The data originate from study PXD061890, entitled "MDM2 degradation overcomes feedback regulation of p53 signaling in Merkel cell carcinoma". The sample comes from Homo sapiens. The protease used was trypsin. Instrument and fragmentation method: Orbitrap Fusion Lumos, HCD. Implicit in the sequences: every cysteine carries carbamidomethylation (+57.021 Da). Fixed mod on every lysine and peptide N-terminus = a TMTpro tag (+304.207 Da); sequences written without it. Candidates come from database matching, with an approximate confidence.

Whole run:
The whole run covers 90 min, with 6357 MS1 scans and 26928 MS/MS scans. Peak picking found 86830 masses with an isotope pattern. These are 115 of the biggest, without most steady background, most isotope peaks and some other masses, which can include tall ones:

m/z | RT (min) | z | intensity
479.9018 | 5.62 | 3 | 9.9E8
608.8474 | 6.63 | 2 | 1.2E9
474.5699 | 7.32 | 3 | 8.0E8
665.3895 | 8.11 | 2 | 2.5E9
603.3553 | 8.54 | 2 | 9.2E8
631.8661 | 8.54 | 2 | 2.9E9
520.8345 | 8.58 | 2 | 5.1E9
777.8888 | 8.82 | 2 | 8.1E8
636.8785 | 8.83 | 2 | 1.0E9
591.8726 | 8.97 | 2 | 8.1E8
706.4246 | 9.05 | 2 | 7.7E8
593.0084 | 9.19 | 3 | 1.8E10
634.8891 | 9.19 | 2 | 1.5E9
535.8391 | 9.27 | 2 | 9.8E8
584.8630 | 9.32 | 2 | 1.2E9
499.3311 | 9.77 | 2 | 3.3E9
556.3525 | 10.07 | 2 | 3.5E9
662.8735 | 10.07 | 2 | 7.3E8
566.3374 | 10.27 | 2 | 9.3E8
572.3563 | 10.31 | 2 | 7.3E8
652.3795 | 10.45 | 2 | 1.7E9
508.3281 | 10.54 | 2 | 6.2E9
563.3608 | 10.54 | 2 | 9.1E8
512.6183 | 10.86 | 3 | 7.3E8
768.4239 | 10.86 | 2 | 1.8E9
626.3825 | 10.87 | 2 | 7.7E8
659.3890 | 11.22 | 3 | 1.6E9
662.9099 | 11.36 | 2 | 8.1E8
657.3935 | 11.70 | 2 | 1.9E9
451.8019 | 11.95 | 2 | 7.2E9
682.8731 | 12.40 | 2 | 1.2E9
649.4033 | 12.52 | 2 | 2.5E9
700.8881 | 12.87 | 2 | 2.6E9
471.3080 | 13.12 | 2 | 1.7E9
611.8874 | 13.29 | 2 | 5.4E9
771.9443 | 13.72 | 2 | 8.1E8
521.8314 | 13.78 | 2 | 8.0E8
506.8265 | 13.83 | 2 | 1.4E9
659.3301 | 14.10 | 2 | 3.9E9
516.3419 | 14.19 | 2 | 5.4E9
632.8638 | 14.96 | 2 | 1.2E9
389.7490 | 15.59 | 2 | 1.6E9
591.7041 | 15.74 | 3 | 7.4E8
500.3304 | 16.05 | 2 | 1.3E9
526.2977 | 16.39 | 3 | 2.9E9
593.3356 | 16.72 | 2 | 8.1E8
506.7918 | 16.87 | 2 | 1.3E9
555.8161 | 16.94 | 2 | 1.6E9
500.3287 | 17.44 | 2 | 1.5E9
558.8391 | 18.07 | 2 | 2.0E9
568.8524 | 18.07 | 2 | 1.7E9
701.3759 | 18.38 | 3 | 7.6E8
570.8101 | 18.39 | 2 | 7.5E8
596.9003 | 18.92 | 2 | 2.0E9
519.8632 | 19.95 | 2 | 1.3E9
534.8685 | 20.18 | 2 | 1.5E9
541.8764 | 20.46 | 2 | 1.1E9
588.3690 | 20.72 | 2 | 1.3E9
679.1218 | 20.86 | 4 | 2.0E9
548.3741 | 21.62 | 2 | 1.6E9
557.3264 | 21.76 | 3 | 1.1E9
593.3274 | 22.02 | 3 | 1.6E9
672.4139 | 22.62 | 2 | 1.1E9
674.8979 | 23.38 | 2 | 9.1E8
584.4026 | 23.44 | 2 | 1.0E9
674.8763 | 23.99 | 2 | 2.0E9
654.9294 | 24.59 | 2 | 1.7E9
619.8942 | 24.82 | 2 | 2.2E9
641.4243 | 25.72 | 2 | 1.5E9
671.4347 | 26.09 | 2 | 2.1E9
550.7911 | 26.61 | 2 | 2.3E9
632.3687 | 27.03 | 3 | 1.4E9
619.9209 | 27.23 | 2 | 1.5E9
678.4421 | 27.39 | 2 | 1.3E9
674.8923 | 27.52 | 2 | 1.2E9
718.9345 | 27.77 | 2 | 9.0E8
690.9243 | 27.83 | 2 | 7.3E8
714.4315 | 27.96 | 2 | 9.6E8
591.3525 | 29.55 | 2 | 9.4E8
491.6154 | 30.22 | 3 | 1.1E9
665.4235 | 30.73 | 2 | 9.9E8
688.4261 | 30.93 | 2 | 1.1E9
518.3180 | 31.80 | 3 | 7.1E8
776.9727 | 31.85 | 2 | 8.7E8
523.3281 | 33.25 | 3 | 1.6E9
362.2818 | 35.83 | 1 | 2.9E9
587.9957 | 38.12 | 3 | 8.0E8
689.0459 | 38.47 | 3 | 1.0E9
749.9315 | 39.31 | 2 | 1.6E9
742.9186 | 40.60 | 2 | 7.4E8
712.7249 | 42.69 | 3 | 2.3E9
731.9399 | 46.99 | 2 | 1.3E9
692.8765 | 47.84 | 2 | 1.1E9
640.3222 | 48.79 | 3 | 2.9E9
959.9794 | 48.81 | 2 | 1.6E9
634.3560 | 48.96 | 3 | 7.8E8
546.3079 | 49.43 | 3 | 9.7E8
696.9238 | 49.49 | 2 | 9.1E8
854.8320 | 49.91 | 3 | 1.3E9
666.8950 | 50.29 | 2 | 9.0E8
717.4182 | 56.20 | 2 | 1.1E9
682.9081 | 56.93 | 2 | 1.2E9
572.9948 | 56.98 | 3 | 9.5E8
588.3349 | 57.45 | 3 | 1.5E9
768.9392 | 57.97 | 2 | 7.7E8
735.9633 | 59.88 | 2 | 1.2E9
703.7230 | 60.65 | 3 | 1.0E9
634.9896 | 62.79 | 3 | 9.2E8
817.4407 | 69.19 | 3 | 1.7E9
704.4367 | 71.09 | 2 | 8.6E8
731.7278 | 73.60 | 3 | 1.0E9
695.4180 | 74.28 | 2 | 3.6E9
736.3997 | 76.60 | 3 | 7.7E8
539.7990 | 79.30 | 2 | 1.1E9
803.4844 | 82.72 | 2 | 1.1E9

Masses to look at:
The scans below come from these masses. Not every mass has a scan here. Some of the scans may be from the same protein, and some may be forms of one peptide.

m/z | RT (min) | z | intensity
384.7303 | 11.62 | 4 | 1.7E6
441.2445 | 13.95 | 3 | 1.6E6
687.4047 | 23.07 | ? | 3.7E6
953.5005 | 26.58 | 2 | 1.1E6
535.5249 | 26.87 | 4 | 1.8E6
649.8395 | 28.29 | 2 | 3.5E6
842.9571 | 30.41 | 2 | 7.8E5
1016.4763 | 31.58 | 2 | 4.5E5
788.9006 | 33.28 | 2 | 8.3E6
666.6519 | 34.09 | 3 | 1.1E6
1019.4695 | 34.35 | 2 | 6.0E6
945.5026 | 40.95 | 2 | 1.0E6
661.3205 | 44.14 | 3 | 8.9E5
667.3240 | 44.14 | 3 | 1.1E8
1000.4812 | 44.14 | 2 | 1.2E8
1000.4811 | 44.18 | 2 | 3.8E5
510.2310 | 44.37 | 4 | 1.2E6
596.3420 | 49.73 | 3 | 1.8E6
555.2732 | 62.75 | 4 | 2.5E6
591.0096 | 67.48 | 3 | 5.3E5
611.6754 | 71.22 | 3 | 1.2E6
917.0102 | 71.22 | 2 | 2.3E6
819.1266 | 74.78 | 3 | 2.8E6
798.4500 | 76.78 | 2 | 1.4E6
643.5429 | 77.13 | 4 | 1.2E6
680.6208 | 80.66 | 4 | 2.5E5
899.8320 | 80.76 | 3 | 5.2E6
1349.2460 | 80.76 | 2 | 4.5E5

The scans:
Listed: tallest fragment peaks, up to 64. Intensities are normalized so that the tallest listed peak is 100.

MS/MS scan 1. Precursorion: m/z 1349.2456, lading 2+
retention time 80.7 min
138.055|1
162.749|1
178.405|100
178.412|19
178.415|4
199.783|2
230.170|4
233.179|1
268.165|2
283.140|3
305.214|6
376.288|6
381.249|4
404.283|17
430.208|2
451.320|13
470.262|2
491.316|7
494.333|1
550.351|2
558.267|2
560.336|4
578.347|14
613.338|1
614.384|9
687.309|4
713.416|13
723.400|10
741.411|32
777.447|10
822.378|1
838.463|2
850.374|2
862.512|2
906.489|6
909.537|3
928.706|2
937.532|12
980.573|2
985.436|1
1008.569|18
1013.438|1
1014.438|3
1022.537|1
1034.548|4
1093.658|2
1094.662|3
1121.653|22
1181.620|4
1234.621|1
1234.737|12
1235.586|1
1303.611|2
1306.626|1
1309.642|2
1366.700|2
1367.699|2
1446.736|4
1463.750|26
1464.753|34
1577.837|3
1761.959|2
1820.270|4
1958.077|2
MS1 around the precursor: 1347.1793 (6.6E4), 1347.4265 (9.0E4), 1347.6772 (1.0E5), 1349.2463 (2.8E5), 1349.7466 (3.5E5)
Identified fragments: 1464.753 (y9+ iso1); 741.411 (b4+); 1463.750 (y9+); 1121.653 (b8+); 1008.569 (b7+); 404.283 (b1+); 578.347 (b3+); 713.416 (a4+); 451.320 (y1+); 937.532 (b6+); 1234.737 (b9+); 723.400 (b4-H2O+); 777.447 (y3+); 614.384 (y2+); 491.316 (b2+); 906.489 (y4+); 305.214 (cleaved tag); 376.288 (a1+); 1181.620 (y6+); 560.336 (b3-H2O+); 381.249 (int(PVAL)); 1034.548 (y5+); 687.309 (int(PGQFQE)); 1446.736 (y9-NH3+); 283.140 (int(PGQ)); 909.537 (a6+); 1094.662 (a8+ iso1); 1367.699 (y8+ iso1); 1093.658 (a8+); 268.165 (int(PVA)); 558.267 (int(PGQFQ)); 430.208 (int(PGQF)); 1366.700 (y8+); 838.463 (b5+); 550.351 (a3+); 980.573 (a7+); 494.333 (int(PVALI))
Putative IDs:
1. VSSYPVALIPGQFQEYYK | very strong
From: PHD finger protein 10 (PHF10, Q8WUB8)

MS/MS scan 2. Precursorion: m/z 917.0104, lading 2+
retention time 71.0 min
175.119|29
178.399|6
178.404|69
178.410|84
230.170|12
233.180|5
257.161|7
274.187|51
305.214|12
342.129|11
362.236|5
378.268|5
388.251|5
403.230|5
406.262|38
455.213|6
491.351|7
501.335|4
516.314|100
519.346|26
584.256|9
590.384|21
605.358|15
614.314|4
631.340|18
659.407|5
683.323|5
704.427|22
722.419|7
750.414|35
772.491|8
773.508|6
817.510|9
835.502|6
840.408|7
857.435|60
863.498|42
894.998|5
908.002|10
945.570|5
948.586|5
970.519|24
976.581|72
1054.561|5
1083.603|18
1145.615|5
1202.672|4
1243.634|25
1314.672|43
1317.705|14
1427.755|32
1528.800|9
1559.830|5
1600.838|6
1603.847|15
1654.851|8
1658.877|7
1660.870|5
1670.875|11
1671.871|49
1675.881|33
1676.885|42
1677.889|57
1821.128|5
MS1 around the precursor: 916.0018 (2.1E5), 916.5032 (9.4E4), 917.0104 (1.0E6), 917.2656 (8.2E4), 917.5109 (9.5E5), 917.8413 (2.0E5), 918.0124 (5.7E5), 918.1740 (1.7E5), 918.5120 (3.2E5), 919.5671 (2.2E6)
Identified fragments: 516.314 (y4+); 976.581 (b6+); 857.435 (y7+); 274.187 (y2+); 1314.672 (y11+); 863.498 (b5+); 406.262 (b1+); 750.414 (b4+); 1427.755 (y12+); 175.119 (y1+); 519.346 (b2+); 1243.634 (y10+); 970.519 (y8+); 590.384 (b3+); 631.340 (y5+); 1083.603 (y9+); 1317.705 (b9+); 305.214 (cleaved tag); 342.129 (int(PED)); 908.002 (p-H2O++); 584.256 (int(PEDLE)); 840.408 (y7-NH3+); 722.419 (a4+); 491.351 (a2+); 257.161 (y2-NH3+); 835.502 (a5+); 455.213 (int(LPED)); 378.268 (a1+); 403.230 (y3+); 948.586 (a6+); 683.323 (int(PEDLEV)); 1559.830 (b11+); 614.314 (y5-NH3+); 1202.672 (b8+); 501.335 (b2-H2O+)
Putative IDs:
1. TIACLLPEDLEVR | very strong
From: Zinc finger protein Rlf (RLF, Q13129)
Probably co-isolated: QTAVLQQQVTVNTEELKGTEVQLTELR, charge 4, m/z 916.77; its peaks: 605.358 (b3+); 704.427 (b4+); 817.510 (b5+); 945.570 (b6+); 1145.615 (y10+)

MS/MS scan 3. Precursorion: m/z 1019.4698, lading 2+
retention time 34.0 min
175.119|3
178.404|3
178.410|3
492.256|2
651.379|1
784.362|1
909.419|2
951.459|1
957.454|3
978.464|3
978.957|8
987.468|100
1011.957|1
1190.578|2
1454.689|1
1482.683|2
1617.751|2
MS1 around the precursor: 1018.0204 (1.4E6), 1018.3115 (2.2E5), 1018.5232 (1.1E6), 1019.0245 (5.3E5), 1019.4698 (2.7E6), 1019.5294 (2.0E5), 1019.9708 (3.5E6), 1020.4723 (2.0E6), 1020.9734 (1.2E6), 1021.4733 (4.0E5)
Identified fragments: 987.468 (p-CH4SO++); 175.119 (y1+); 492.256 (y4-CH4SO+); 1482.683 (b10+); 1190.578 (b8+); 784.362 (y6-CH4SO+); 1454.689 (a10+); 651.379 (b3+)
Putative IDs:
1. FAQPGSFEYEYAM[Oxidation]R, carrying a sodium ion in place of a proton (+21.982 Da) at an undetermined site | weak
From: Non-POU domain-containing octamer-binding protein (NONO, Q15233), if the peptide is right

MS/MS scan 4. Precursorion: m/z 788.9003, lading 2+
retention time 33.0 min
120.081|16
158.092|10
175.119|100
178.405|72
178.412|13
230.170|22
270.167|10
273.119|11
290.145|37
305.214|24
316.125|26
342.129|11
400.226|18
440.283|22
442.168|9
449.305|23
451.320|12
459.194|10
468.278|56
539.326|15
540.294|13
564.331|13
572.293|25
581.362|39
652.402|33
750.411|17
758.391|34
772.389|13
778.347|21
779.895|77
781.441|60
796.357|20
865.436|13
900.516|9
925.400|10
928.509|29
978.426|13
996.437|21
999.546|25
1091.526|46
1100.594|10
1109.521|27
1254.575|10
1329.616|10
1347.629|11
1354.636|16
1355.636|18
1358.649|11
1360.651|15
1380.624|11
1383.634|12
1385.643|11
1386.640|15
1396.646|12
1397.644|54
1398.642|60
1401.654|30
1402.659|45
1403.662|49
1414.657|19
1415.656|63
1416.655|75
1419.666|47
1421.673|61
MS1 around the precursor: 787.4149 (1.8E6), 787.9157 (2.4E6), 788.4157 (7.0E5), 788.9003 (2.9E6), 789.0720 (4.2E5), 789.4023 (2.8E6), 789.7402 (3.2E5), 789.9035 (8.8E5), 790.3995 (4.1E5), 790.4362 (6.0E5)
Identified fragments: none made
Putative IDs: unidentified

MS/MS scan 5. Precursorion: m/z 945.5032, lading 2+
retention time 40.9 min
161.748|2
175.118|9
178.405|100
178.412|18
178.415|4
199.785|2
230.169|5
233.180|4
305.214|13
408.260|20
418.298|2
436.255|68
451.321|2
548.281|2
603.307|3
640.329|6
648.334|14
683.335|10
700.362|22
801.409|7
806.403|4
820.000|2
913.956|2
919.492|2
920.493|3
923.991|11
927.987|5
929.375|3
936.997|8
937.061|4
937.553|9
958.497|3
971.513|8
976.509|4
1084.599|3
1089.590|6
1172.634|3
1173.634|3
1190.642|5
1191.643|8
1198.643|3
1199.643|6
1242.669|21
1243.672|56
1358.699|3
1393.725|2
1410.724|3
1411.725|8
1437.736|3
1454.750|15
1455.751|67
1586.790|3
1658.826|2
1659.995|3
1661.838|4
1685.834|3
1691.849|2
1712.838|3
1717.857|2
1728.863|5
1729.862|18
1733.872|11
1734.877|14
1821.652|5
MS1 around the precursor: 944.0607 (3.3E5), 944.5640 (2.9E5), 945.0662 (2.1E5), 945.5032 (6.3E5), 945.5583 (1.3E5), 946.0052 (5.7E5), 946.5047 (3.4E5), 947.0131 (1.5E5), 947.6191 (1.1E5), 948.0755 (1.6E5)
Identified fragments: 436.255 (b1+); 700.362 (y6+); 1242.669 (y12+); 408.260 (a1+); 1454.750 (y14+); 648.334 (b3+); 305.214 (cleaved tag); 683.335 (y6-NH3+); 175.118 (y1+); 971.513 (y9+); 936.997 (p-NH3++); 801.409 (y7+); 1089.590 (b8+); 1190.642 (b9+); 976.509 (b7+); 806.403 (b5+); 958.497 (b7-H2O+); 1084.599 (y10+); 1173.634 (b9-H2O+ iso1); 1172.634 (b9-H2O+); 603.307 (y5+); 919.492 (b6+)
Putative IDs:
1. MPDGTLGLTPPTTER | very strong
From: Non-POU domain-containing octamer-binding protein (NONO, Q15233)

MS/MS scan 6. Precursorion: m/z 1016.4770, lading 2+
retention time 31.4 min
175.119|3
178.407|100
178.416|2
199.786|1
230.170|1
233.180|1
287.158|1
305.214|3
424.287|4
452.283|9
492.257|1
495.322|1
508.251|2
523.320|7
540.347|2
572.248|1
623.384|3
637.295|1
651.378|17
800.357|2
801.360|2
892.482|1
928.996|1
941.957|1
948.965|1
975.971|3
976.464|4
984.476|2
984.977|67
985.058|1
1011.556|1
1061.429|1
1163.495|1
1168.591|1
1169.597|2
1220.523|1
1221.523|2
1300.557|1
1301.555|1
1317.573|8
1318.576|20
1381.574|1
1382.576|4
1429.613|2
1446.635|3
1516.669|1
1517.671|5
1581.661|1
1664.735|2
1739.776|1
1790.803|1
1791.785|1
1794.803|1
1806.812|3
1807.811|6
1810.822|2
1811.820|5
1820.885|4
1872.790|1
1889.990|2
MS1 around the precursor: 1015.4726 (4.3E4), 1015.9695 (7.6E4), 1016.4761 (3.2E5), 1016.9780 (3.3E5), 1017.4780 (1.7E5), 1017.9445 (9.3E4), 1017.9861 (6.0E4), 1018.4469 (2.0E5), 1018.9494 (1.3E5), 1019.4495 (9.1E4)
Identified fragments: 651.378 (b3+); 452.283 (b1+); 523.320 (b2+); 424.287 (a1+); 175.119 (y1+); 623.384 (a3+); 305.214 (cleaved tag); 1168.591 (b8+); 1381.574 (y11+); 495.322 (a2+); 572.248 (y4+); 892.482 (b6+)
Putative IDs:
1. FAQPGSFEYEYAM[Dioxidation]R | weak
From: Non-POU domain-containing octamer-binding protein (NONO, Q15233), if the peptide is right

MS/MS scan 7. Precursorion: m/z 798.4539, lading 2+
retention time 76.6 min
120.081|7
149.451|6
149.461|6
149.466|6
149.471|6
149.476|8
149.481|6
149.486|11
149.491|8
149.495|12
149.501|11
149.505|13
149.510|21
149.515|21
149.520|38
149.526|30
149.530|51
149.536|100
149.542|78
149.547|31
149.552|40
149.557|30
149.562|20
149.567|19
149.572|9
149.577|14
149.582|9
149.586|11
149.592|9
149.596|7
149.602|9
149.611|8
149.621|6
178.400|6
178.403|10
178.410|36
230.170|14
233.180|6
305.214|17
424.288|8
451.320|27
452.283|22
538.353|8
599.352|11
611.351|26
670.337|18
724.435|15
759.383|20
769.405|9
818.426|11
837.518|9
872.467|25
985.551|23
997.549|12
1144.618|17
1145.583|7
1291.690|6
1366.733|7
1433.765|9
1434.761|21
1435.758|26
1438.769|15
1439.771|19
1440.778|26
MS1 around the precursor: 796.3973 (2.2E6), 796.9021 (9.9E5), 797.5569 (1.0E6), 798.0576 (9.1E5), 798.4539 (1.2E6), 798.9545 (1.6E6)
Identified fragments: 451.320 (y1+); 611.351 (y2+); 872.467 (b4+); 985.551 (b5+); 452.283 (b1+); 759.383 (b3+); 1144.618 (y6+); 305.214 (cleaved tag); 724.435 (y3+); 997.549 (y5+); 599.352 (b2+); 837.518 (y4+); 424.288 (a1+); 120.081 (immonium F); 1145.583 (b6+)
Putative IDs:
1. FFCLLCK | very strong
From: Zinc finger protein Rlf (RLF, Q13129)

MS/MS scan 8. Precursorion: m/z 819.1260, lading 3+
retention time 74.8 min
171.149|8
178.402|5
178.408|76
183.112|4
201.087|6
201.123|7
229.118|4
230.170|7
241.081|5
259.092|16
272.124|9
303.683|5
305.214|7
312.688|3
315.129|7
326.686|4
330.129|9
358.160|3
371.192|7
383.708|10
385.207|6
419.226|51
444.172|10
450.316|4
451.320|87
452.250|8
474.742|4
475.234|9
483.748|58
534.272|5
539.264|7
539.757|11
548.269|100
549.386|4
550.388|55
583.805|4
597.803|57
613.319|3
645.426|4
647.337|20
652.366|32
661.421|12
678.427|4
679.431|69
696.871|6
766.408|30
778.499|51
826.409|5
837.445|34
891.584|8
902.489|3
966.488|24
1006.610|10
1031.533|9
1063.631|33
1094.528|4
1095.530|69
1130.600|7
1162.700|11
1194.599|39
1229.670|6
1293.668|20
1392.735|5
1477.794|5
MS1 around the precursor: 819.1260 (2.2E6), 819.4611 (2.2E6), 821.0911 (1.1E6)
Identified fragments: 451.320 (y1+); 1095.530 (b7+); 679.431 (y3+); 550.388 (y2+); 778.499 (y4+); 1194.599 (b8+); 837.445 (b5+); 1063.631 (y7+); 652.366 (b3+); 766.408 (b4+); 966.488 (b6+); 1293.668 (b9+); 259.092 (int(EE)); 661.421 (y3-H2O+); 1162.700 (y8+); 1006.610 (y6+); 444.172 (int(NAEE)); 1031.533 (b7-CH4SO+); 330.129 (int(AEE)); 272.124 (int(VGD)); 452.250 (b1+); 891.584 (y5+); 1130.600 (b8-CH4SO+); 371.192 (int(VVGD)); 315.129 (int(NAE)); 305.214 (cleaved tag); 201.123 (int(SI)); 201.087 (int(AE)); 1229.670 (b9-CH4SO+); 385.207 (int(VGDL)); 1392.735 (b10+); 241.081 (int(EE-H2O)); 229.118 (int(EV)); 183.112 (int(SI-H2O)); 902.489 (b6-CH4SO+); 358.160 (int(EEV))
Putative IDs:
1. M[Oxidation]SINAEEVVVGDLVEVK | very strong
From: Sodium/potassium-transporting ATPase subunit alpha-1 (ATP1A1, P05023)

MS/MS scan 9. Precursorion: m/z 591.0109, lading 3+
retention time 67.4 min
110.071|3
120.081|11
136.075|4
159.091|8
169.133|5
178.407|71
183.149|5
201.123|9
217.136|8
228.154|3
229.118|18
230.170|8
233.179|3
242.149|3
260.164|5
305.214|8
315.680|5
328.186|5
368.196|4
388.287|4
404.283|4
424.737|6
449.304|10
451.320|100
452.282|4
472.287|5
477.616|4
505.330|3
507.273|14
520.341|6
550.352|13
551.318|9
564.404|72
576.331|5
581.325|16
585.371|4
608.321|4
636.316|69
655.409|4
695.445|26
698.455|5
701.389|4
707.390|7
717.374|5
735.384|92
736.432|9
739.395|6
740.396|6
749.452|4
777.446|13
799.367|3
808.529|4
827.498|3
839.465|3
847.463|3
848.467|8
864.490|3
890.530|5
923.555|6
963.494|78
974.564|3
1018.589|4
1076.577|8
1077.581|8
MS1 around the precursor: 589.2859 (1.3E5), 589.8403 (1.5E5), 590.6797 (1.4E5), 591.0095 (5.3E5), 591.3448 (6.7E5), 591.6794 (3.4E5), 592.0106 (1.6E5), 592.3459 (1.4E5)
Identified fragments: 451.320 (y1+); 735.384 (b4+); 963.494 (b6+); 564.404 (y2+); 636.316 (b3+); 695.445 (y3+); 229.118 (int(EV)); 507.273 (b2+); 201.123 (int(EV-CO)); 848.467 (b5+); 1077.581 (b7+ iso1); 305.214 (cleaved tag); 1076.577 (b7+); 707.390 (a4+); 923.555 (y5+); 328.186 (int(VID)); 717.374 (b4-H2O+); 608.321 (a3+); 808.529 (y4+)
Putative IDs:
1. SDEVIDLMIK | very strong
From: PHD finger protein 10 (PHF10, Q8WUB8)

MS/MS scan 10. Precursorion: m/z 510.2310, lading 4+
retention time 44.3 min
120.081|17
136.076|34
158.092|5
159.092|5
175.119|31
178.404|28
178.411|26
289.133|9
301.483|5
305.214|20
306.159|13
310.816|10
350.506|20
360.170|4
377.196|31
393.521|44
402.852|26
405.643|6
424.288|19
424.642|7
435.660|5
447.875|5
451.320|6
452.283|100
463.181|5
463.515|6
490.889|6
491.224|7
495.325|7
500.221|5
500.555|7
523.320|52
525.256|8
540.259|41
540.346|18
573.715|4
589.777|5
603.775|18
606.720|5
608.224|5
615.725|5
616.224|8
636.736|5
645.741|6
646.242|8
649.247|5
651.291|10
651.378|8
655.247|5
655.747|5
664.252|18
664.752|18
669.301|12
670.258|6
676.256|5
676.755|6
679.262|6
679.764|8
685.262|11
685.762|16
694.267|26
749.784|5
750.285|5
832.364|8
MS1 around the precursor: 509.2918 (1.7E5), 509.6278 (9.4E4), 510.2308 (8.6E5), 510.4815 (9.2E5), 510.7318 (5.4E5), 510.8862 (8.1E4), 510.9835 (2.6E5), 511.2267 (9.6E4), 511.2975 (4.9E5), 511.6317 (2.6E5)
Identified fragments: 452.283 (b1+); 523.320 (b2+); 540.259 (y4+); 136.076 (immonium Y); 377.196 (y3+); 175.119 (y1+); 694.267 (y11++); 305.214 (cleaved tag); 424.288 (a1+); 120.081 (immonium F); 685.762 (y11-H2O++ iso1); 306.159 (y2+); 669.301 (y5+); 685.262 (y11-H2O++); 651.291 (y5-H2O+); 289.133 (y2-NH3+); 651.378 (b3+); 646.242 (y10++ iso1); 832.364 (y6+); 495.325 (a2+); 645.741 (y10++); 158.092 (y1-NH3+); 608.224 (y9-H2O++); 636.736 (y10-H2O++); 750.285 (y12-NH3++ iso1); 749.784 (y12-NH3++); 360.170 (y3-NH3+); 573.715 (y8++)
Putative IDs:
1. FAQPGSFEYEYAMR with a calcium ion in place of two protons (+37.947 Da) (unlocalised) | strong
From: Non-POU domain-containing octamer-binding protein (NONO, Q15233)

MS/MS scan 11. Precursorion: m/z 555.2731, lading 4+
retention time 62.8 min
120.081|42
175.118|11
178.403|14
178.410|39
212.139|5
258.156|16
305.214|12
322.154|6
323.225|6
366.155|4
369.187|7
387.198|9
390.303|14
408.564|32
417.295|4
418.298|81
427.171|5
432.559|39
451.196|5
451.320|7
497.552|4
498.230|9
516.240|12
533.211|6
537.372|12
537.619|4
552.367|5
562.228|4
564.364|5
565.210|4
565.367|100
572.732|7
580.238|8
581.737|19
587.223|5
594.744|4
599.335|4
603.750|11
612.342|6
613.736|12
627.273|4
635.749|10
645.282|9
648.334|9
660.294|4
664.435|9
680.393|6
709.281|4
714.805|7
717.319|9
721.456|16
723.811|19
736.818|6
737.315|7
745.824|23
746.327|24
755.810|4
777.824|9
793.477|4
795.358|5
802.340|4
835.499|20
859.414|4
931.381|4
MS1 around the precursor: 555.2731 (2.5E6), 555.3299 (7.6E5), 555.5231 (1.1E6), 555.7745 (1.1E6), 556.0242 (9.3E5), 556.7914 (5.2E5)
Identified fragments: 565.367 (b2+); 418.298 (b1+); 120.081 (immonium F); 746.327 (y6-CH4SO+); 745.824 (y13-CH4SO++); 835.499 (b5+); 721.456 (b4+); 258.156 (y2-CH4SO+); 390.303 (a1+); 516.240 (y4-CH4SO+); 537.372 (a2+); 305.214 (cleaved tag); 175.118 (y1+); 603.750 (y10-CH4SO++); 635.749 (y10++); 664.435 (b3+); 645.282 (y5-CH4SO+); 777.824 (y13++); 387.198 (y3-CH4SO+); 580.238 (y4+); 322.154 (y2+); 451.196 (y3+); 587.223 (y9++); 859.414 (y7-CH4SO+); 709.281 (y5+); 562.228 (y4-H2O+)
Putative IDs:
1. LFVGNLPPDITEEEM[Oxidation]R and a calcium ion in place of two protons (+37.947 Da), position not fixed by the fragments | strong
From: Non-POU domain-containing octamer-binding protein (NONO, Q15233)

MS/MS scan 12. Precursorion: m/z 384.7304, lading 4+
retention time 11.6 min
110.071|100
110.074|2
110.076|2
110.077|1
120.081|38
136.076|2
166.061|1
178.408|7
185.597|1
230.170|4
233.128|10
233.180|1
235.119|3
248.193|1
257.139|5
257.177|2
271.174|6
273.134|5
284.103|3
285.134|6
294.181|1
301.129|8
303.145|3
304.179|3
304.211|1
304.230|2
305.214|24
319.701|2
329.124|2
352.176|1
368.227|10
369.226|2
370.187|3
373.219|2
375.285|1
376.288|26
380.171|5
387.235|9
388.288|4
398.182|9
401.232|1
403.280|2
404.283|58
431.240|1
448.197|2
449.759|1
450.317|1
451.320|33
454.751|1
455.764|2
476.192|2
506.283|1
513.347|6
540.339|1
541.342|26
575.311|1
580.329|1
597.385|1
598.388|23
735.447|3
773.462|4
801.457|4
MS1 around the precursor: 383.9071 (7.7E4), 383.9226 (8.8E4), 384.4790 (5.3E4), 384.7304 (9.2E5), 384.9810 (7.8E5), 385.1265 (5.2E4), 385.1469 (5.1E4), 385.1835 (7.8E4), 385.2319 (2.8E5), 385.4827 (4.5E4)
Identified fragments: 110.071 (immonium H); 404.283 (b1+); 120.081 (immonium F); 451.320 (y1+); 541.342 (b2+); 376.288 (a1+); 305.214 (cleaved tag); 598.388 (y2+); 368.227 (y3++); 398.182 (int(HPY)); 301.129 (int(YH)); 271.174 (b2++); 513.347 (a2+); 285.134 (int(HF)); 257.139 (int(HF-CO)); 273.134 (int(YH-CO)); 801.457 (b4+); 773.462 (a4+); 235.119 (int(HP)); 735.447 (y3+); 136.076 (immonium Y); 319.701 (b3++); 448.197 (int(YHF)); 401.232 (b4++); 449.759 (y4++)
Putative IDs:
1. VHPYHFK | very strong
From: Zinc finger protein Rlf (RLF, Q13129)

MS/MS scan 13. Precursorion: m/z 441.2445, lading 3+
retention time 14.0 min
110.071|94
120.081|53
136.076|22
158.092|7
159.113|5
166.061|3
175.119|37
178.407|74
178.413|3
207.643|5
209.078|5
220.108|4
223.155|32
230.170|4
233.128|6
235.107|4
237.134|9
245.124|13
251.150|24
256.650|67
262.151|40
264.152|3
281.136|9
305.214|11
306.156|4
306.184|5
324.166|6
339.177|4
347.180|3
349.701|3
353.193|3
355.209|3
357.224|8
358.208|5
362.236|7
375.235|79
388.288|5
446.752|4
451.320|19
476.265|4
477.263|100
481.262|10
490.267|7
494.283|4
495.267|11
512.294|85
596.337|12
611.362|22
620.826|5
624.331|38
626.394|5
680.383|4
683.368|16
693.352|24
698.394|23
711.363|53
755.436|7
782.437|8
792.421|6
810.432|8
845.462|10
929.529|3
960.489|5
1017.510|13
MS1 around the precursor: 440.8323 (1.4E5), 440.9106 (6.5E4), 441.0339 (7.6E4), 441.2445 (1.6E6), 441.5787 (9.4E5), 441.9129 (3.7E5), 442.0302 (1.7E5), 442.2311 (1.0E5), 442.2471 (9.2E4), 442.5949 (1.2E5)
Identified fragments: 477.263 (b2+); 110.071 (immonium H); 512.294 (y4+); 375.235 (y3+); 256.650 (y4++); 120.081 (immonium F); 711.363 (b4+); 262.151 (y2+); 624.331 (b3+); 175.119 (y1+); 223.155 (int(HI-CO)); 693.352 (b4-H2O+); 251.150 (int(HI)); 698.394 (y6+); 611.362 (y5+); 683.368 (a4+); 245.124 (y2-NH3+); 596.337 (a3+); 305.214 (cleaved tag); 495.267 (y4-NH3+); 845.462 (y7+); 237.134 (int(VH)); 810.432 (b5+); 782.437 (a5+); 357.224 (y3-H2O+); 362.236 (b1+); 158.092 (y1-NH3+); 324.166 (int(SVH)); 792.421 (b5-H2O+); 960.489 (y8+); 358.208 (y3-NH3+); 306.184 (y5++); 494.283 (y4-H2O+); 235.107 (int(FS)); 306.156 (int(SVH-H2O)); 680.383 (y6-H2O+); 349.701 (y6++)
Putative IDs:
1. GDFSVHISR | very strong
From: Nucleoside diphosphate kinase, mitochondrial (NME4, O00746)

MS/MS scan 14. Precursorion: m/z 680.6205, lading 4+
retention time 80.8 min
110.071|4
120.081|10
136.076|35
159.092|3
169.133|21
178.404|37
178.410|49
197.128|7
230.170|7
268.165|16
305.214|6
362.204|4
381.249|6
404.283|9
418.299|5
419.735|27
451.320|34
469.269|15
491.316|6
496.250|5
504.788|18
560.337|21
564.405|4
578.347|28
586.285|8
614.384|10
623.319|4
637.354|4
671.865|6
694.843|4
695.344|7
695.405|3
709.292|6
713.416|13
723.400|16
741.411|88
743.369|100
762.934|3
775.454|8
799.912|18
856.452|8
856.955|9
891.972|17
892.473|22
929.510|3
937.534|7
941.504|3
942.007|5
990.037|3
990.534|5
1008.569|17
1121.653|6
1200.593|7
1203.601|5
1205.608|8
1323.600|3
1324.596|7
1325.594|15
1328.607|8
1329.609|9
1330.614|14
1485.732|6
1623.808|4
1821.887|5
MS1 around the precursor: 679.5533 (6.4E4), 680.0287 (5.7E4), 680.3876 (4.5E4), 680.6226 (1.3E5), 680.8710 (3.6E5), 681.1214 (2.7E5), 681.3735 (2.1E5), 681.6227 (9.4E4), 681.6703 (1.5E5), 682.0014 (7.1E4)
Relative to scan 1, the neutral mass is about 21.98 Da heavier. Shared peaks include that scan's b2+, b3+, b4+, b6+, b7+, b8+, y1+ and y2+. Shifted by that mass: scan 1's y6+ to 1203.601, y9+ to 1485.732.
Identified fragments: 743.369 (y9++); 741.411 (b4+); 136.076 (immonium Y); 451.320 (y1+); 578.347 (b3+); 892.473 (y12++ iso1); 169.133 (int(PV-CO)); 560.337 (b3-H2O+); 799.912 (y10++); 891.972 (y12++); 1008.569 (b7+); 268.165 (int(PVA)); 723.400 (b4-H2O+); 713.416 (a4+); 120.081 (immonium F); 614.384 (y2+); 404.283 (b1+); 856.955 (y11++ iso1); 856.452 (y11++); 937.534 (b6+); 197.128 (int(PV)); 695.344 (y8++ iso1); 1121.653 (b8+); 1485.732 (y9+); 305.214 (cleaved tag); 381.249 (int(PVAL)); 709.292 (int(PGQFQE[Cation:Na])); 491.316 (b2+); 1203.601 (y6+); 942.007 (y13++ iso1); 990.534 (y14++ iso1); 694.843 (y8++); 941.504 (y13++); 990.037 (y14++)
Putative IDs:
1. VSSYPVALIPGQFQEYYK and a sodium ion in place of a proton (+21.982 Da), position not fixed by the fragments | strong
From: PHD finger protein 10 (PHF10, Q8WUB8)

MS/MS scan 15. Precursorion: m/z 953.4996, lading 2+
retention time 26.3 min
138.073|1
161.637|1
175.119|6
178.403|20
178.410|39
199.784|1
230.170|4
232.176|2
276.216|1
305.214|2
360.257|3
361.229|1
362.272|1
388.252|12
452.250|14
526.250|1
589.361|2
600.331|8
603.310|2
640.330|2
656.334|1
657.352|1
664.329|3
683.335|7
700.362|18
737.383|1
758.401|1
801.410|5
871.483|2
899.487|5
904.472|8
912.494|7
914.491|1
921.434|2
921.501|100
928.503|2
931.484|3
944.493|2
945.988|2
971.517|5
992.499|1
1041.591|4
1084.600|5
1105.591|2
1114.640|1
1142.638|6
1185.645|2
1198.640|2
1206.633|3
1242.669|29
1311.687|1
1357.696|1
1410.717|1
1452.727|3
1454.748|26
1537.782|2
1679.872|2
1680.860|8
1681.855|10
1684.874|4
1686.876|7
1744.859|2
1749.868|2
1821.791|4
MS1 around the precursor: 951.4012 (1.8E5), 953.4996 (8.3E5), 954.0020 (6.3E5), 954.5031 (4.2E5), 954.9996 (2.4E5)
Compared with scan 5, this peptide measures about 15.99 Da heavier. Recurring here: that scan's y1+, y5+, y6+, y7+, y9+, y10+, y12+ and y14+. Shifted by that mass: that scan's b1+ to 452.250, b3+ to 664.329, b7+ to 992.499, b8+ to 1105.591, b9+ to 1206.633.
Identified fragments: 921.501 (p-CH4SO++); 1242.669 (y12+); 1454.748 (y14+); 700.362 (y6+); 452.250 (b1+); 600.331 (b3-CH4SO+); 683.335 (y6-NH3+); 1142.638 (b9-CH4SO+); 175.119 (y1+); 1084.600 (y10+); 971.517 (y9+); 801.410 (y7+); 1041.591 (b8-CH4SO+); 664.329 (b3+); 1206.633 (b9+); 928.503 (b7-CH4SO+); 871.483 (b6-CH4SO+); 1185.645 (y11+); 1105.591 (b8+); 603.310 (y5+); 305.214 (cleaved tag); 944.493 (p-H2O++); 914.491 (y8+); 758.401 (b5-CH4SO+); 526.250 (int(PPTTE)); 992.499 (b7+); 1357.696 (y13+); 657.352 (b4-CH4SO+)
Putative IDs:
1. M[Oxidation]PDGTLGLTPPTTER | very strong
From: Non-POU domain-containing octamer-binding protein (NONO, Q15233)

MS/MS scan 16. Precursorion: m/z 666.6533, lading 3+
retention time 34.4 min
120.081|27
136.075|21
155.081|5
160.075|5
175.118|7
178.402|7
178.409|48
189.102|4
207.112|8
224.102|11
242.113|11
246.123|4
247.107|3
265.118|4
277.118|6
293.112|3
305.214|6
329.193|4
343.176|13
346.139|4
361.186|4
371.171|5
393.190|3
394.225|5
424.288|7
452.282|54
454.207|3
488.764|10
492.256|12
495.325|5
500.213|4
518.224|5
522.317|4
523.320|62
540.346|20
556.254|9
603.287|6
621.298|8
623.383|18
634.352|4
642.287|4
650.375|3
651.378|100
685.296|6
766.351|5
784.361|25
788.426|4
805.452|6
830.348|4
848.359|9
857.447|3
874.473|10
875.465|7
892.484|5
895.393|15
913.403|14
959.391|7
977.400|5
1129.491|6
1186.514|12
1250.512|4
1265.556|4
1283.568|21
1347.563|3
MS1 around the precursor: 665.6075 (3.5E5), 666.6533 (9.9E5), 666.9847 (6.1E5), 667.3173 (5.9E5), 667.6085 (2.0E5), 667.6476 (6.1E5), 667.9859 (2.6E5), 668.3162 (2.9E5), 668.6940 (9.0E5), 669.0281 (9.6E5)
Against scan 10, the neutral mass is about 39.96 Da lighter. Shared peaks include that scan's b1+, b2+, b3+ and y1+.
Identified fragments: 651.378 (b3+); 523.320 (b2+); 452.282 (b1+); 120.081 (immonium F); 784.361 (y6-CH4SO+); 1283.568 (y11-CH4SO+); 136.075 (immonium Y); 623.383 (a3+); 913.403 (y7-CH4SO+); 492.256 (y4-CH4SO+); 1186.514 (y10-CH4SO+); 224.102 (int(PGS[Dehydrated])); 874.473 (b6+); 556.254 (y4+); 848.359 (y6+); 621.298 (y5-CH4SO+); 175.118 (y1+); 424.288 (a1+); 959.391 (y7-H2O+); 685.296 (y5+); 277.118 (int(FE)); 305.214 (cleaved tag); 1129.491 (y9-CH4SO+); 805.452 (b5+); 155.081 (int(PG)); 495.325 (a2+); 977.400 (y7+); 371.171 (int(PGS[Dehydrated]F)); 788.426 (b5-NH3+); 1250.512 (y10+); 500.213 (int(PGS[Dehydrated]FE)); 634.352 (b3-NH3+); 346.139 (int(S[Dehydrated]FE)); 329.193 (y3-CH4SO+); 265.118 (int(EY-CO)); 830.348 (y6-H2O+); 857.447 (b6-NH3+); 1347.563 (y11+); 393.190 (y3+); 293.112 (int(EY))
Putative IDs:
1. FAQPGS[Dehydrated]FEYEYAM[Oxidation]R | weak
2. FAQPGSFE[Dehydrated]YEYAM[Oxidation]R | very weak
Too few site-determining ions to place the modification firmly.
From: Non-POU domain-containing octamer-binding protein (NONO, Q15233), if the peptide is right

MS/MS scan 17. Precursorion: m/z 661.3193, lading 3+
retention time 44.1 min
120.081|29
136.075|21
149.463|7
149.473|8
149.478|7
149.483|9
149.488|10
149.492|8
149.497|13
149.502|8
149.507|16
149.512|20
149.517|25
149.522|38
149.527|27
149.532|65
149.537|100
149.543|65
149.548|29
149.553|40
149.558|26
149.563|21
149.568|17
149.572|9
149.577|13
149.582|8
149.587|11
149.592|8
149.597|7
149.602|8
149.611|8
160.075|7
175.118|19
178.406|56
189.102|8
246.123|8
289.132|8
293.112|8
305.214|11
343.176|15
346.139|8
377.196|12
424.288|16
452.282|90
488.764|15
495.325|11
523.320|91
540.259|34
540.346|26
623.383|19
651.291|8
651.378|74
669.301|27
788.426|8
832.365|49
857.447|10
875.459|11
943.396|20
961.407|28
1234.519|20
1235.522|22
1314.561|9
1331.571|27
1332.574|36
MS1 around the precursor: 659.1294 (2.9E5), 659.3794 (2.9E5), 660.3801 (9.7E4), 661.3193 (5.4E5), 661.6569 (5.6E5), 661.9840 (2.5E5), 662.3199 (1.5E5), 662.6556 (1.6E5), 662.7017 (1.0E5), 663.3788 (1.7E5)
Against scan 10, this peptide measures about 55.96 Da lighter. The peaks in common include scan 10's b1+, b2+, b3+, y1+, y3+, y4+, y5+ and y6+.
Identified fragments: 523.320 (b2+); 452.282 (b1+); 651.378 (b3+); 832.365 (y6+); 1332.574 (y11+ iso1); 540.259 (y4+); 120.081 (immonium F); 961.407 (y7+); 669.301 (y5+); 1331.571 (y11+); 1235.522 (y10+ iso1); 136.075 (immonium Y); 943.396 (y7-H2O+); 1234.519 (y10+); 175.118 (y1+); 623.383 (a3+); 424.288 (a1+); 377.196 (y3+); 305.214 (cleaved tag); 495.325 (a2+); 857.447 (b6-NH3+); 293.112 (int(EY)); 788.426 (b5-NH3+); 346.139 (int(S[Dehydrated]FE)); 651.291 (y5-H2O+); 189.102 (y3++); 289.132 (y2-NH3+)
Putative IDs:
1. FAQPGS[Dehydrated]FEYEYAMR | moderate
From: Non-POU domain-containing octamer-binding protein (NONO, Q15233), if the peptide is right

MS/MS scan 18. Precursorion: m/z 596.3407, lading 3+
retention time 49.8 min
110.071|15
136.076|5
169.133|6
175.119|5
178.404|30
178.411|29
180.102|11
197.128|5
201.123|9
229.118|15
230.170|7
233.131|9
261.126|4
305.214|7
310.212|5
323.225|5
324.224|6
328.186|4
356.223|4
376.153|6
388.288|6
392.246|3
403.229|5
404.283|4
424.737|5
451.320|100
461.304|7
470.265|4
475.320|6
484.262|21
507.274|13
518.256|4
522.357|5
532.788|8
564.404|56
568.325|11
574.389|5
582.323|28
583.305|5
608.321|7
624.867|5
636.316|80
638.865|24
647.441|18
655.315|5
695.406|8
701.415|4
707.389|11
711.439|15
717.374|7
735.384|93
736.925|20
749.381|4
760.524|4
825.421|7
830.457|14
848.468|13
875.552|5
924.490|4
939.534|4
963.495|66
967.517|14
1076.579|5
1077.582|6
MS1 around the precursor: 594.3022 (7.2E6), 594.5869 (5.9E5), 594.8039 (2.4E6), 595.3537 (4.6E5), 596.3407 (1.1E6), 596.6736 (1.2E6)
Compared with scan 9, the neutral mass is about 15.99 Da heavier. Shared peaks include that scan's b2+, b3+, b4+, b5+, b6+, b7+, y1+ and y2+. Moved by the same mass: that scan's y3+ to 711.439.
Identified fragments: 451.320 (y1+); 735.384 (b4+); 636.316 (b3+); 963.495 (b6+); 564.404 (y2+); 647.441 (y3-CH4SO+); 711.439 (y3+); 229.118 (int(EV)); 830.457 (b5-H2O+); 507.274 (b2+); 848.468 (b5+); 707.389 (a4+); 201.123 (int(EV-CO)); 233.131 (int(LM[Oxidation]-CO)); 305.214 (cleaved tag); 608.321 (a3+); 717.374 (b4-H2O+); 324.224 (y3-CH4SO++); 376.153 (int(DLM[Oxidation])); 1077.582 (b7+ iso1); 875.552 (y5-CH4SO+); 1076.579 (b7+); 760.524 (y4-CH4SO+); 328.186 (int(VID)); 356.223 (y3++); 261.126 (int(LM[Oxidation])); 392.246 (b1+)
Putative IDs:
1. SDEVIDLM[Oxidation]IK | very strong
From: PHD finger protein 10 (PHF10, Q8WUB8)

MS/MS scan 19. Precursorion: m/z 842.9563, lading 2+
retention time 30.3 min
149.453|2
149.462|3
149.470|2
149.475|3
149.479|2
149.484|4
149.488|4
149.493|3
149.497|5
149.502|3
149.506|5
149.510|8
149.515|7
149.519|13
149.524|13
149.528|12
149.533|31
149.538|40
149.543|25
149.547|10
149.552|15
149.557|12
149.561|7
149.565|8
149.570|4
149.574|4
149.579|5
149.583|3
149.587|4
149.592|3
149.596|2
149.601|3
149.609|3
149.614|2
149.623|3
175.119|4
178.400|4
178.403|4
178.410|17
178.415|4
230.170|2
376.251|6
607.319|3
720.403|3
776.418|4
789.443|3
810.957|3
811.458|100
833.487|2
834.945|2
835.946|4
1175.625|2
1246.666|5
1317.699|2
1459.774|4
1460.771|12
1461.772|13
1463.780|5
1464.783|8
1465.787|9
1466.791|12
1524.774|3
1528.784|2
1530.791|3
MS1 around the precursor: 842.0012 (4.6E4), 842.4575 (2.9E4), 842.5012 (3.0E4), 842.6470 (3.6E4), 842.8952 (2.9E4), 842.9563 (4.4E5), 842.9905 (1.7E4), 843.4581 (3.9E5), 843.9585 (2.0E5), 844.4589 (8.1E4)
Identified fragments: 376.251 (b1+); 175.119 (y1+); 810.957 (p-CH4SO++); 607.319 (b3+); 720.403 (b4+); 833.487 (b5+)
Putative IDs:
1. AACILTSQTLM[Oxidation]R | weak
From: Disco-interacting protein 2 homolog B (DIP2B, Q9P265), if the peptide is right

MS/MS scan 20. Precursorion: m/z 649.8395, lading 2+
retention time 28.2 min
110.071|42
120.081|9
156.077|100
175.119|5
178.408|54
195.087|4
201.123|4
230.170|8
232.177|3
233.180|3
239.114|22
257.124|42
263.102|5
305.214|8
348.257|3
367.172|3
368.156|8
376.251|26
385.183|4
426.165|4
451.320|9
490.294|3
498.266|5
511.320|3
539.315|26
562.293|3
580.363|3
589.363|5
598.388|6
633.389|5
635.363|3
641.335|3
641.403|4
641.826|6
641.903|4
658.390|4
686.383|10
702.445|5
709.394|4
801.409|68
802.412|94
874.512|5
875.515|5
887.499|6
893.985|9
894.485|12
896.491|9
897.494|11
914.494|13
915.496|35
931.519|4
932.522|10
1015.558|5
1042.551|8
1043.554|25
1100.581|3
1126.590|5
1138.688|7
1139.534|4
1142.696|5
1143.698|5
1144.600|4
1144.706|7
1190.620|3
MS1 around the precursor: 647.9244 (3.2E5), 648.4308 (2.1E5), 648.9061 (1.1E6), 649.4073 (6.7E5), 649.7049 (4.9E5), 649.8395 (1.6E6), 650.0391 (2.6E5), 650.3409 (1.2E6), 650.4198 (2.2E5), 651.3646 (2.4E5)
Identified fragments: 156.077 (y1+); 801.409 (b4+); 110.071 (immonium H); 257.124 (y2+); 539.315 (b2+); 376.251 (b1+); 239.114 (y2-H2O+); 914.494 (b5+); 897.494 (b5-H2O+ iso1); 686.383 (b3+); 896.491 (b5-H2O+); 120.081 (immonium F); 305.214 (cleaved tag); 1042.551 (b6+); 368.156 (y3-NH3+); 263.102 (int(FD)); 498.266 (y4+); 658.390 (a3+); 426.165 (int(YFD)); 385.183 (y3+); 348.257 (a1+); 367.172 (y3-H2O+); 511.320 (a2+)
Putative IDs:
1. AYFDLQTH | very strong
From: PHD finger protein 10 (PHF10, Q8WUB8)

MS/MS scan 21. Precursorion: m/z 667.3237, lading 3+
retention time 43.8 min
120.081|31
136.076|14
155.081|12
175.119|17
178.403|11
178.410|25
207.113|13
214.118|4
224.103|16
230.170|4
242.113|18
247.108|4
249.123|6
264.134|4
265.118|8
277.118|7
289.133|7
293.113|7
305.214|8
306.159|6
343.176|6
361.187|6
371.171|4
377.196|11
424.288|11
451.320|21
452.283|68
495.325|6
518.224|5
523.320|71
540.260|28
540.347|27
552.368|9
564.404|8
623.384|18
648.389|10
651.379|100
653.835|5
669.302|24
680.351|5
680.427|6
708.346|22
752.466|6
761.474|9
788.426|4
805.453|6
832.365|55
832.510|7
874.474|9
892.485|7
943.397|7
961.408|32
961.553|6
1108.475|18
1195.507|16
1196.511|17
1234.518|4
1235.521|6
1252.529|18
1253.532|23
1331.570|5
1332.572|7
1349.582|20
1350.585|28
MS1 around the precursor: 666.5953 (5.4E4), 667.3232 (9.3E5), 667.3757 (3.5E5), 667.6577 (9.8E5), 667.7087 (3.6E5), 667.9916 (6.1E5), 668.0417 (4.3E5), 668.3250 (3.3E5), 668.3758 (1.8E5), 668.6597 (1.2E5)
Compared with scan 10, this peptide measures about 37.95 Da lighter. Recurring here: that scan's b2+, b3+, y1+, y2+, y3+, y4+, y5+ and y6+.
Identified fragments: 651.379 (b3+); 523.320 (b2+); 452.283 (b1+); 832.365 (y6+); 961.408 (y7+); 120.081 (immonium F); 540.260 (y4+); 1350.585 (y11+ iso1); 669.302 (y5+); 1253.532 (y10+ iso1); 1349.582 (y11+); 1108.475 (y8+); 1252.529 (y10+); 623.384 (a3+); 242.113 (int(PGS)); 175.119 (y1+); 1196.511 (y9+ iso1); 224.103 (int(PGS-H2O)); 1195.507 (y9+); 136.076 (immonium Y); 155.081 (int(PG)); 424.288 (a1+); 377.196 (y3+); 874.474 (b6-H2O+); 305.214 (cleaved tag); 265.118 (int(EY-CO)); 943.397 (y7-H2O+); 1332.572 (y11-H2O+ iso1); 277.118 (int(FE)); 289.133 (y2-NH3+); 293.113 (int(EY)); 892.485 (b6+); 495.325 (a2+); 306.159 (y2+); 249.123 (int(FE-CO)); 805.453 (b5+); 1235.521 (y10-H2O+ iso1); 518.224 (int(PGSFE)); 1331.570 (y11-H2O+); 1234.518 (y10-H2O+); 788.426 (b5-NH3+)
Putative IDs:
1. FAQPGSFEYEYAMR | very strong
From: Non-POU domain-containing octamer-binding protein (NONO, Q15233)

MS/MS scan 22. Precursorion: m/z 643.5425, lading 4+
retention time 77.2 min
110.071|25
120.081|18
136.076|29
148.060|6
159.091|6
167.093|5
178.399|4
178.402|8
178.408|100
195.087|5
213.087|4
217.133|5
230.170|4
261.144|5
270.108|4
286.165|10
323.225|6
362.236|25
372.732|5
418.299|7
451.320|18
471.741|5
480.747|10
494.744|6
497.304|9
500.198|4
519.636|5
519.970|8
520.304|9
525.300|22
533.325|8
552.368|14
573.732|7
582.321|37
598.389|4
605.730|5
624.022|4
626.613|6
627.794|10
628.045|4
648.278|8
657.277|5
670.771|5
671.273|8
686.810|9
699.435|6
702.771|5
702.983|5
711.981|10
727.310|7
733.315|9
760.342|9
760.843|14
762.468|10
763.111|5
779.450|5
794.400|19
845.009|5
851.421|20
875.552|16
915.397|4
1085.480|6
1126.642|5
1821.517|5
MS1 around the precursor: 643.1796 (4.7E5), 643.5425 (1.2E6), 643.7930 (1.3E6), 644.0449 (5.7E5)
Identified fragments: none made
Putative IDs: none found

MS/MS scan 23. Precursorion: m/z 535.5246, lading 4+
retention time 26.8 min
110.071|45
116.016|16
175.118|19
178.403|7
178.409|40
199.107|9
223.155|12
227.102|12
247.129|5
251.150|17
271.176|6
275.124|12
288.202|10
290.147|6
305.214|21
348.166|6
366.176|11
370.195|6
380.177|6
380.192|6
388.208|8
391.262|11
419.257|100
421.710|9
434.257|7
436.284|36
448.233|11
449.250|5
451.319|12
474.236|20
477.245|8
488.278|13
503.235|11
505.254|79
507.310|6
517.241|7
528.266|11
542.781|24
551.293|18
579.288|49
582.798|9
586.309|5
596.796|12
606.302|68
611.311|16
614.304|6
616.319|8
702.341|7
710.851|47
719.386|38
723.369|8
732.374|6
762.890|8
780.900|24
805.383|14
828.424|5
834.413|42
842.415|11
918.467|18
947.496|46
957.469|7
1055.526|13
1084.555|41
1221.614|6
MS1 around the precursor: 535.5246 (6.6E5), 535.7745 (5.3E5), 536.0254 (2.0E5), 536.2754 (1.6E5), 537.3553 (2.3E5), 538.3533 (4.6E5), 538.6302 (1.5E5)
Identified fragments: 419.257 (b1+); 505.254 (y4+); 606.302 (y5+); 579.288 (b2+); 710.851 (b9++); 947.496 (y8+); 110.071 (immonium H); 834.413 (y7+); 1084.555 (y9+); 719.386 (y6+); 780.900 (y13++); 542.781 (y9++); 305.214 (cleaved tag); 474.236 (b9+++); 175.118 (y1+); 551.293 (a2+); 918.467 (b5+); 251.150 (int(LH)); 611.311 (y10++); 805.383 (b4+); 1055.526 (b6+); 227.102 (int(PE)); 223.155 (int(LH-CO)); 596.796 (b7++); 275.124 (int(HH)); 366.176 (int(HLD)); 503.235 (int(HHLD)); 448.233 (y3+); 391.262 (a1+); 528.266 (b6++); 288.202 (y2+); 199.107 (int(PE-CO)); 388.208 (int(LHH)); 723.369 (y12-H2O++); 477.245 (int(PELH)); 702.341 (b9-NH3++); 614.304 (int(PELHH)); 732.374 (y12++); 271.176 (y2-NH3+); 1221.614 (y10+); 380.192 (int(ELH)); 247.129 (int(HH-CO))
Putative IDs:
1. NCPELHHLDLTGCLR | very strong
From: F-box/LRR-repeat protein 15 (FBXL15, Q9H469)

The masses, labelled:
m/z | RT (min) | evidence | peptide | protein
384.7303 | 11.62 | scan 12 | VHPYHFK | RLF
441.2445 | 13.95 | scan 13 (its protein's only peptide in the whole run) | GDFSVHISR | NME4 (rests on one peptide)
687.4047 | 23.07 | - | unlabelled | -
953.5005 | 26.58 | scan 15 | M[Oxidation]PDGTLGLTPPTTER | NONO
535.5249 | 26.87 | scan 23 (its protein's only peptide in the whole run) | NCPELHHLDLTGCLR | FBXL15 (rests on one peptide)
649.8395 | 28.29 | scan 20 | AYFDLQTH | PHF10
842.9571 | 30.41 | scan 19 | AACILTSQTLM[Oxidation]R (only a guess) | DIP2B, if the peptide is right
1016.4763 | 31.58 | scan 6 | FAQPGSFEYEYAM[Dioxidation]R (only a guess) | NONO, if the peptide is right
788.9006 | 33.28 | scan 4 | unlabelled | -
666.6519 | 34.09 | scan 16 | FAQPGS[Dehydrated]FEYEYAM[Oxidation]R (uncertain) | NONO, if the peptide is right
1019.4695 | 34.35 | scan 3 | FAQPGSFEYEYAM[Oxidation]R + a sodium ion in place of a proton (+21.982 Da) (site open) (only a guess) | NONO, if the peptide is right
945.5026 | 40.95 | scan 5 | MPDGTLGLTPPTTER | NONO
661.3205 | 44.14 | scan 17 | FAQPGS[Dehydrated]FEYEYAMR (uncertain) | NONO, if the peptide is right
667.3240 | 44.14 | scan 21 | FAQPGSFEYEYAMR | NONO
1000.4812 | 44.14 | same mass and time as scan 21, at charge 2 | FAQPGSFEYEYAMR | NONO
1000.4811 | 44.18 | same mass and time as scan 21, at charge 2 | FAQPGSFEYEYAMR | NONO
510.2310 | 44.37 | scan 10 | FAQPGSFEYEYAMR, carrying a calcium ion in place of two protons (+37.947 Da) at an undetermined site | NONO
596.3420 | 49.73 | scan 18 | SDEVIDLM[Oxidation]IK | PHF10
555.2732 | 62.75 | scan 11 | LFVGNLPPDITEEEM[Oxidation]R + a calcium ion in place of two protons (+37.947 Da) (site open) | NONO
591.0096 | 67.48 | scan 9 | SDEVIDLMIK | PHF10
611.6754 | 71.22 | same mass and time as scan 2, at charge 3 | TIACLLPEDLEVR | RLF
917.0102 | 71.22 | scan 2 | TIACLLPEDLEVR | RLF
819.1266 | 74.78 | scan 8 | M[Oxidation]SINAEEVVVGDLVEVK | ATP1A1
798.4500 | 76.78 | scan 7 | FFCLLCK | RLF
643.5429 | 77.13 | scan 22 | unlabelled | -
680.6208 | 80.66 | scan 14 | VSSYPVALIPGQFQEYYK and a sodium ion in place of a proton (+21.982 Da), position not fixed by the fragments | PHF10
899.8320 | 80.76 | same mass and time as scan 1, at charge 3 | VSSYPVALIPGQFQEYYK | PHF10
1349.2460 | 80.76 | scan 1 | VSSYPVALIPGQFQEYYK | PHF10

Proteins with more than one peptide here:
- Scans 1, 9, 14, 18 and 20: 3 peptides of PHD finger protein 10 (PHF10, Q8WUB8). These scans cover residues 143-152, 224-231 and 250-267 of its 498 residues.
- Scans 2, 7 and 12: 3 peptides of Zinc finger protein Rlf (RLF, Q13129). These scans cover residues 397-409, 555-561 and 978-984 of its 1914 residues.
- Scans 5, 10, 11, 15 and 21: 3 peptides of Non-POU domain-containing octamer-binding protein (NONO, Q15233). These scans cover residues 76-91, 257-270 and 420-434 of its 471 residues. Scans 3, 6, 16 and 17 may belong here too.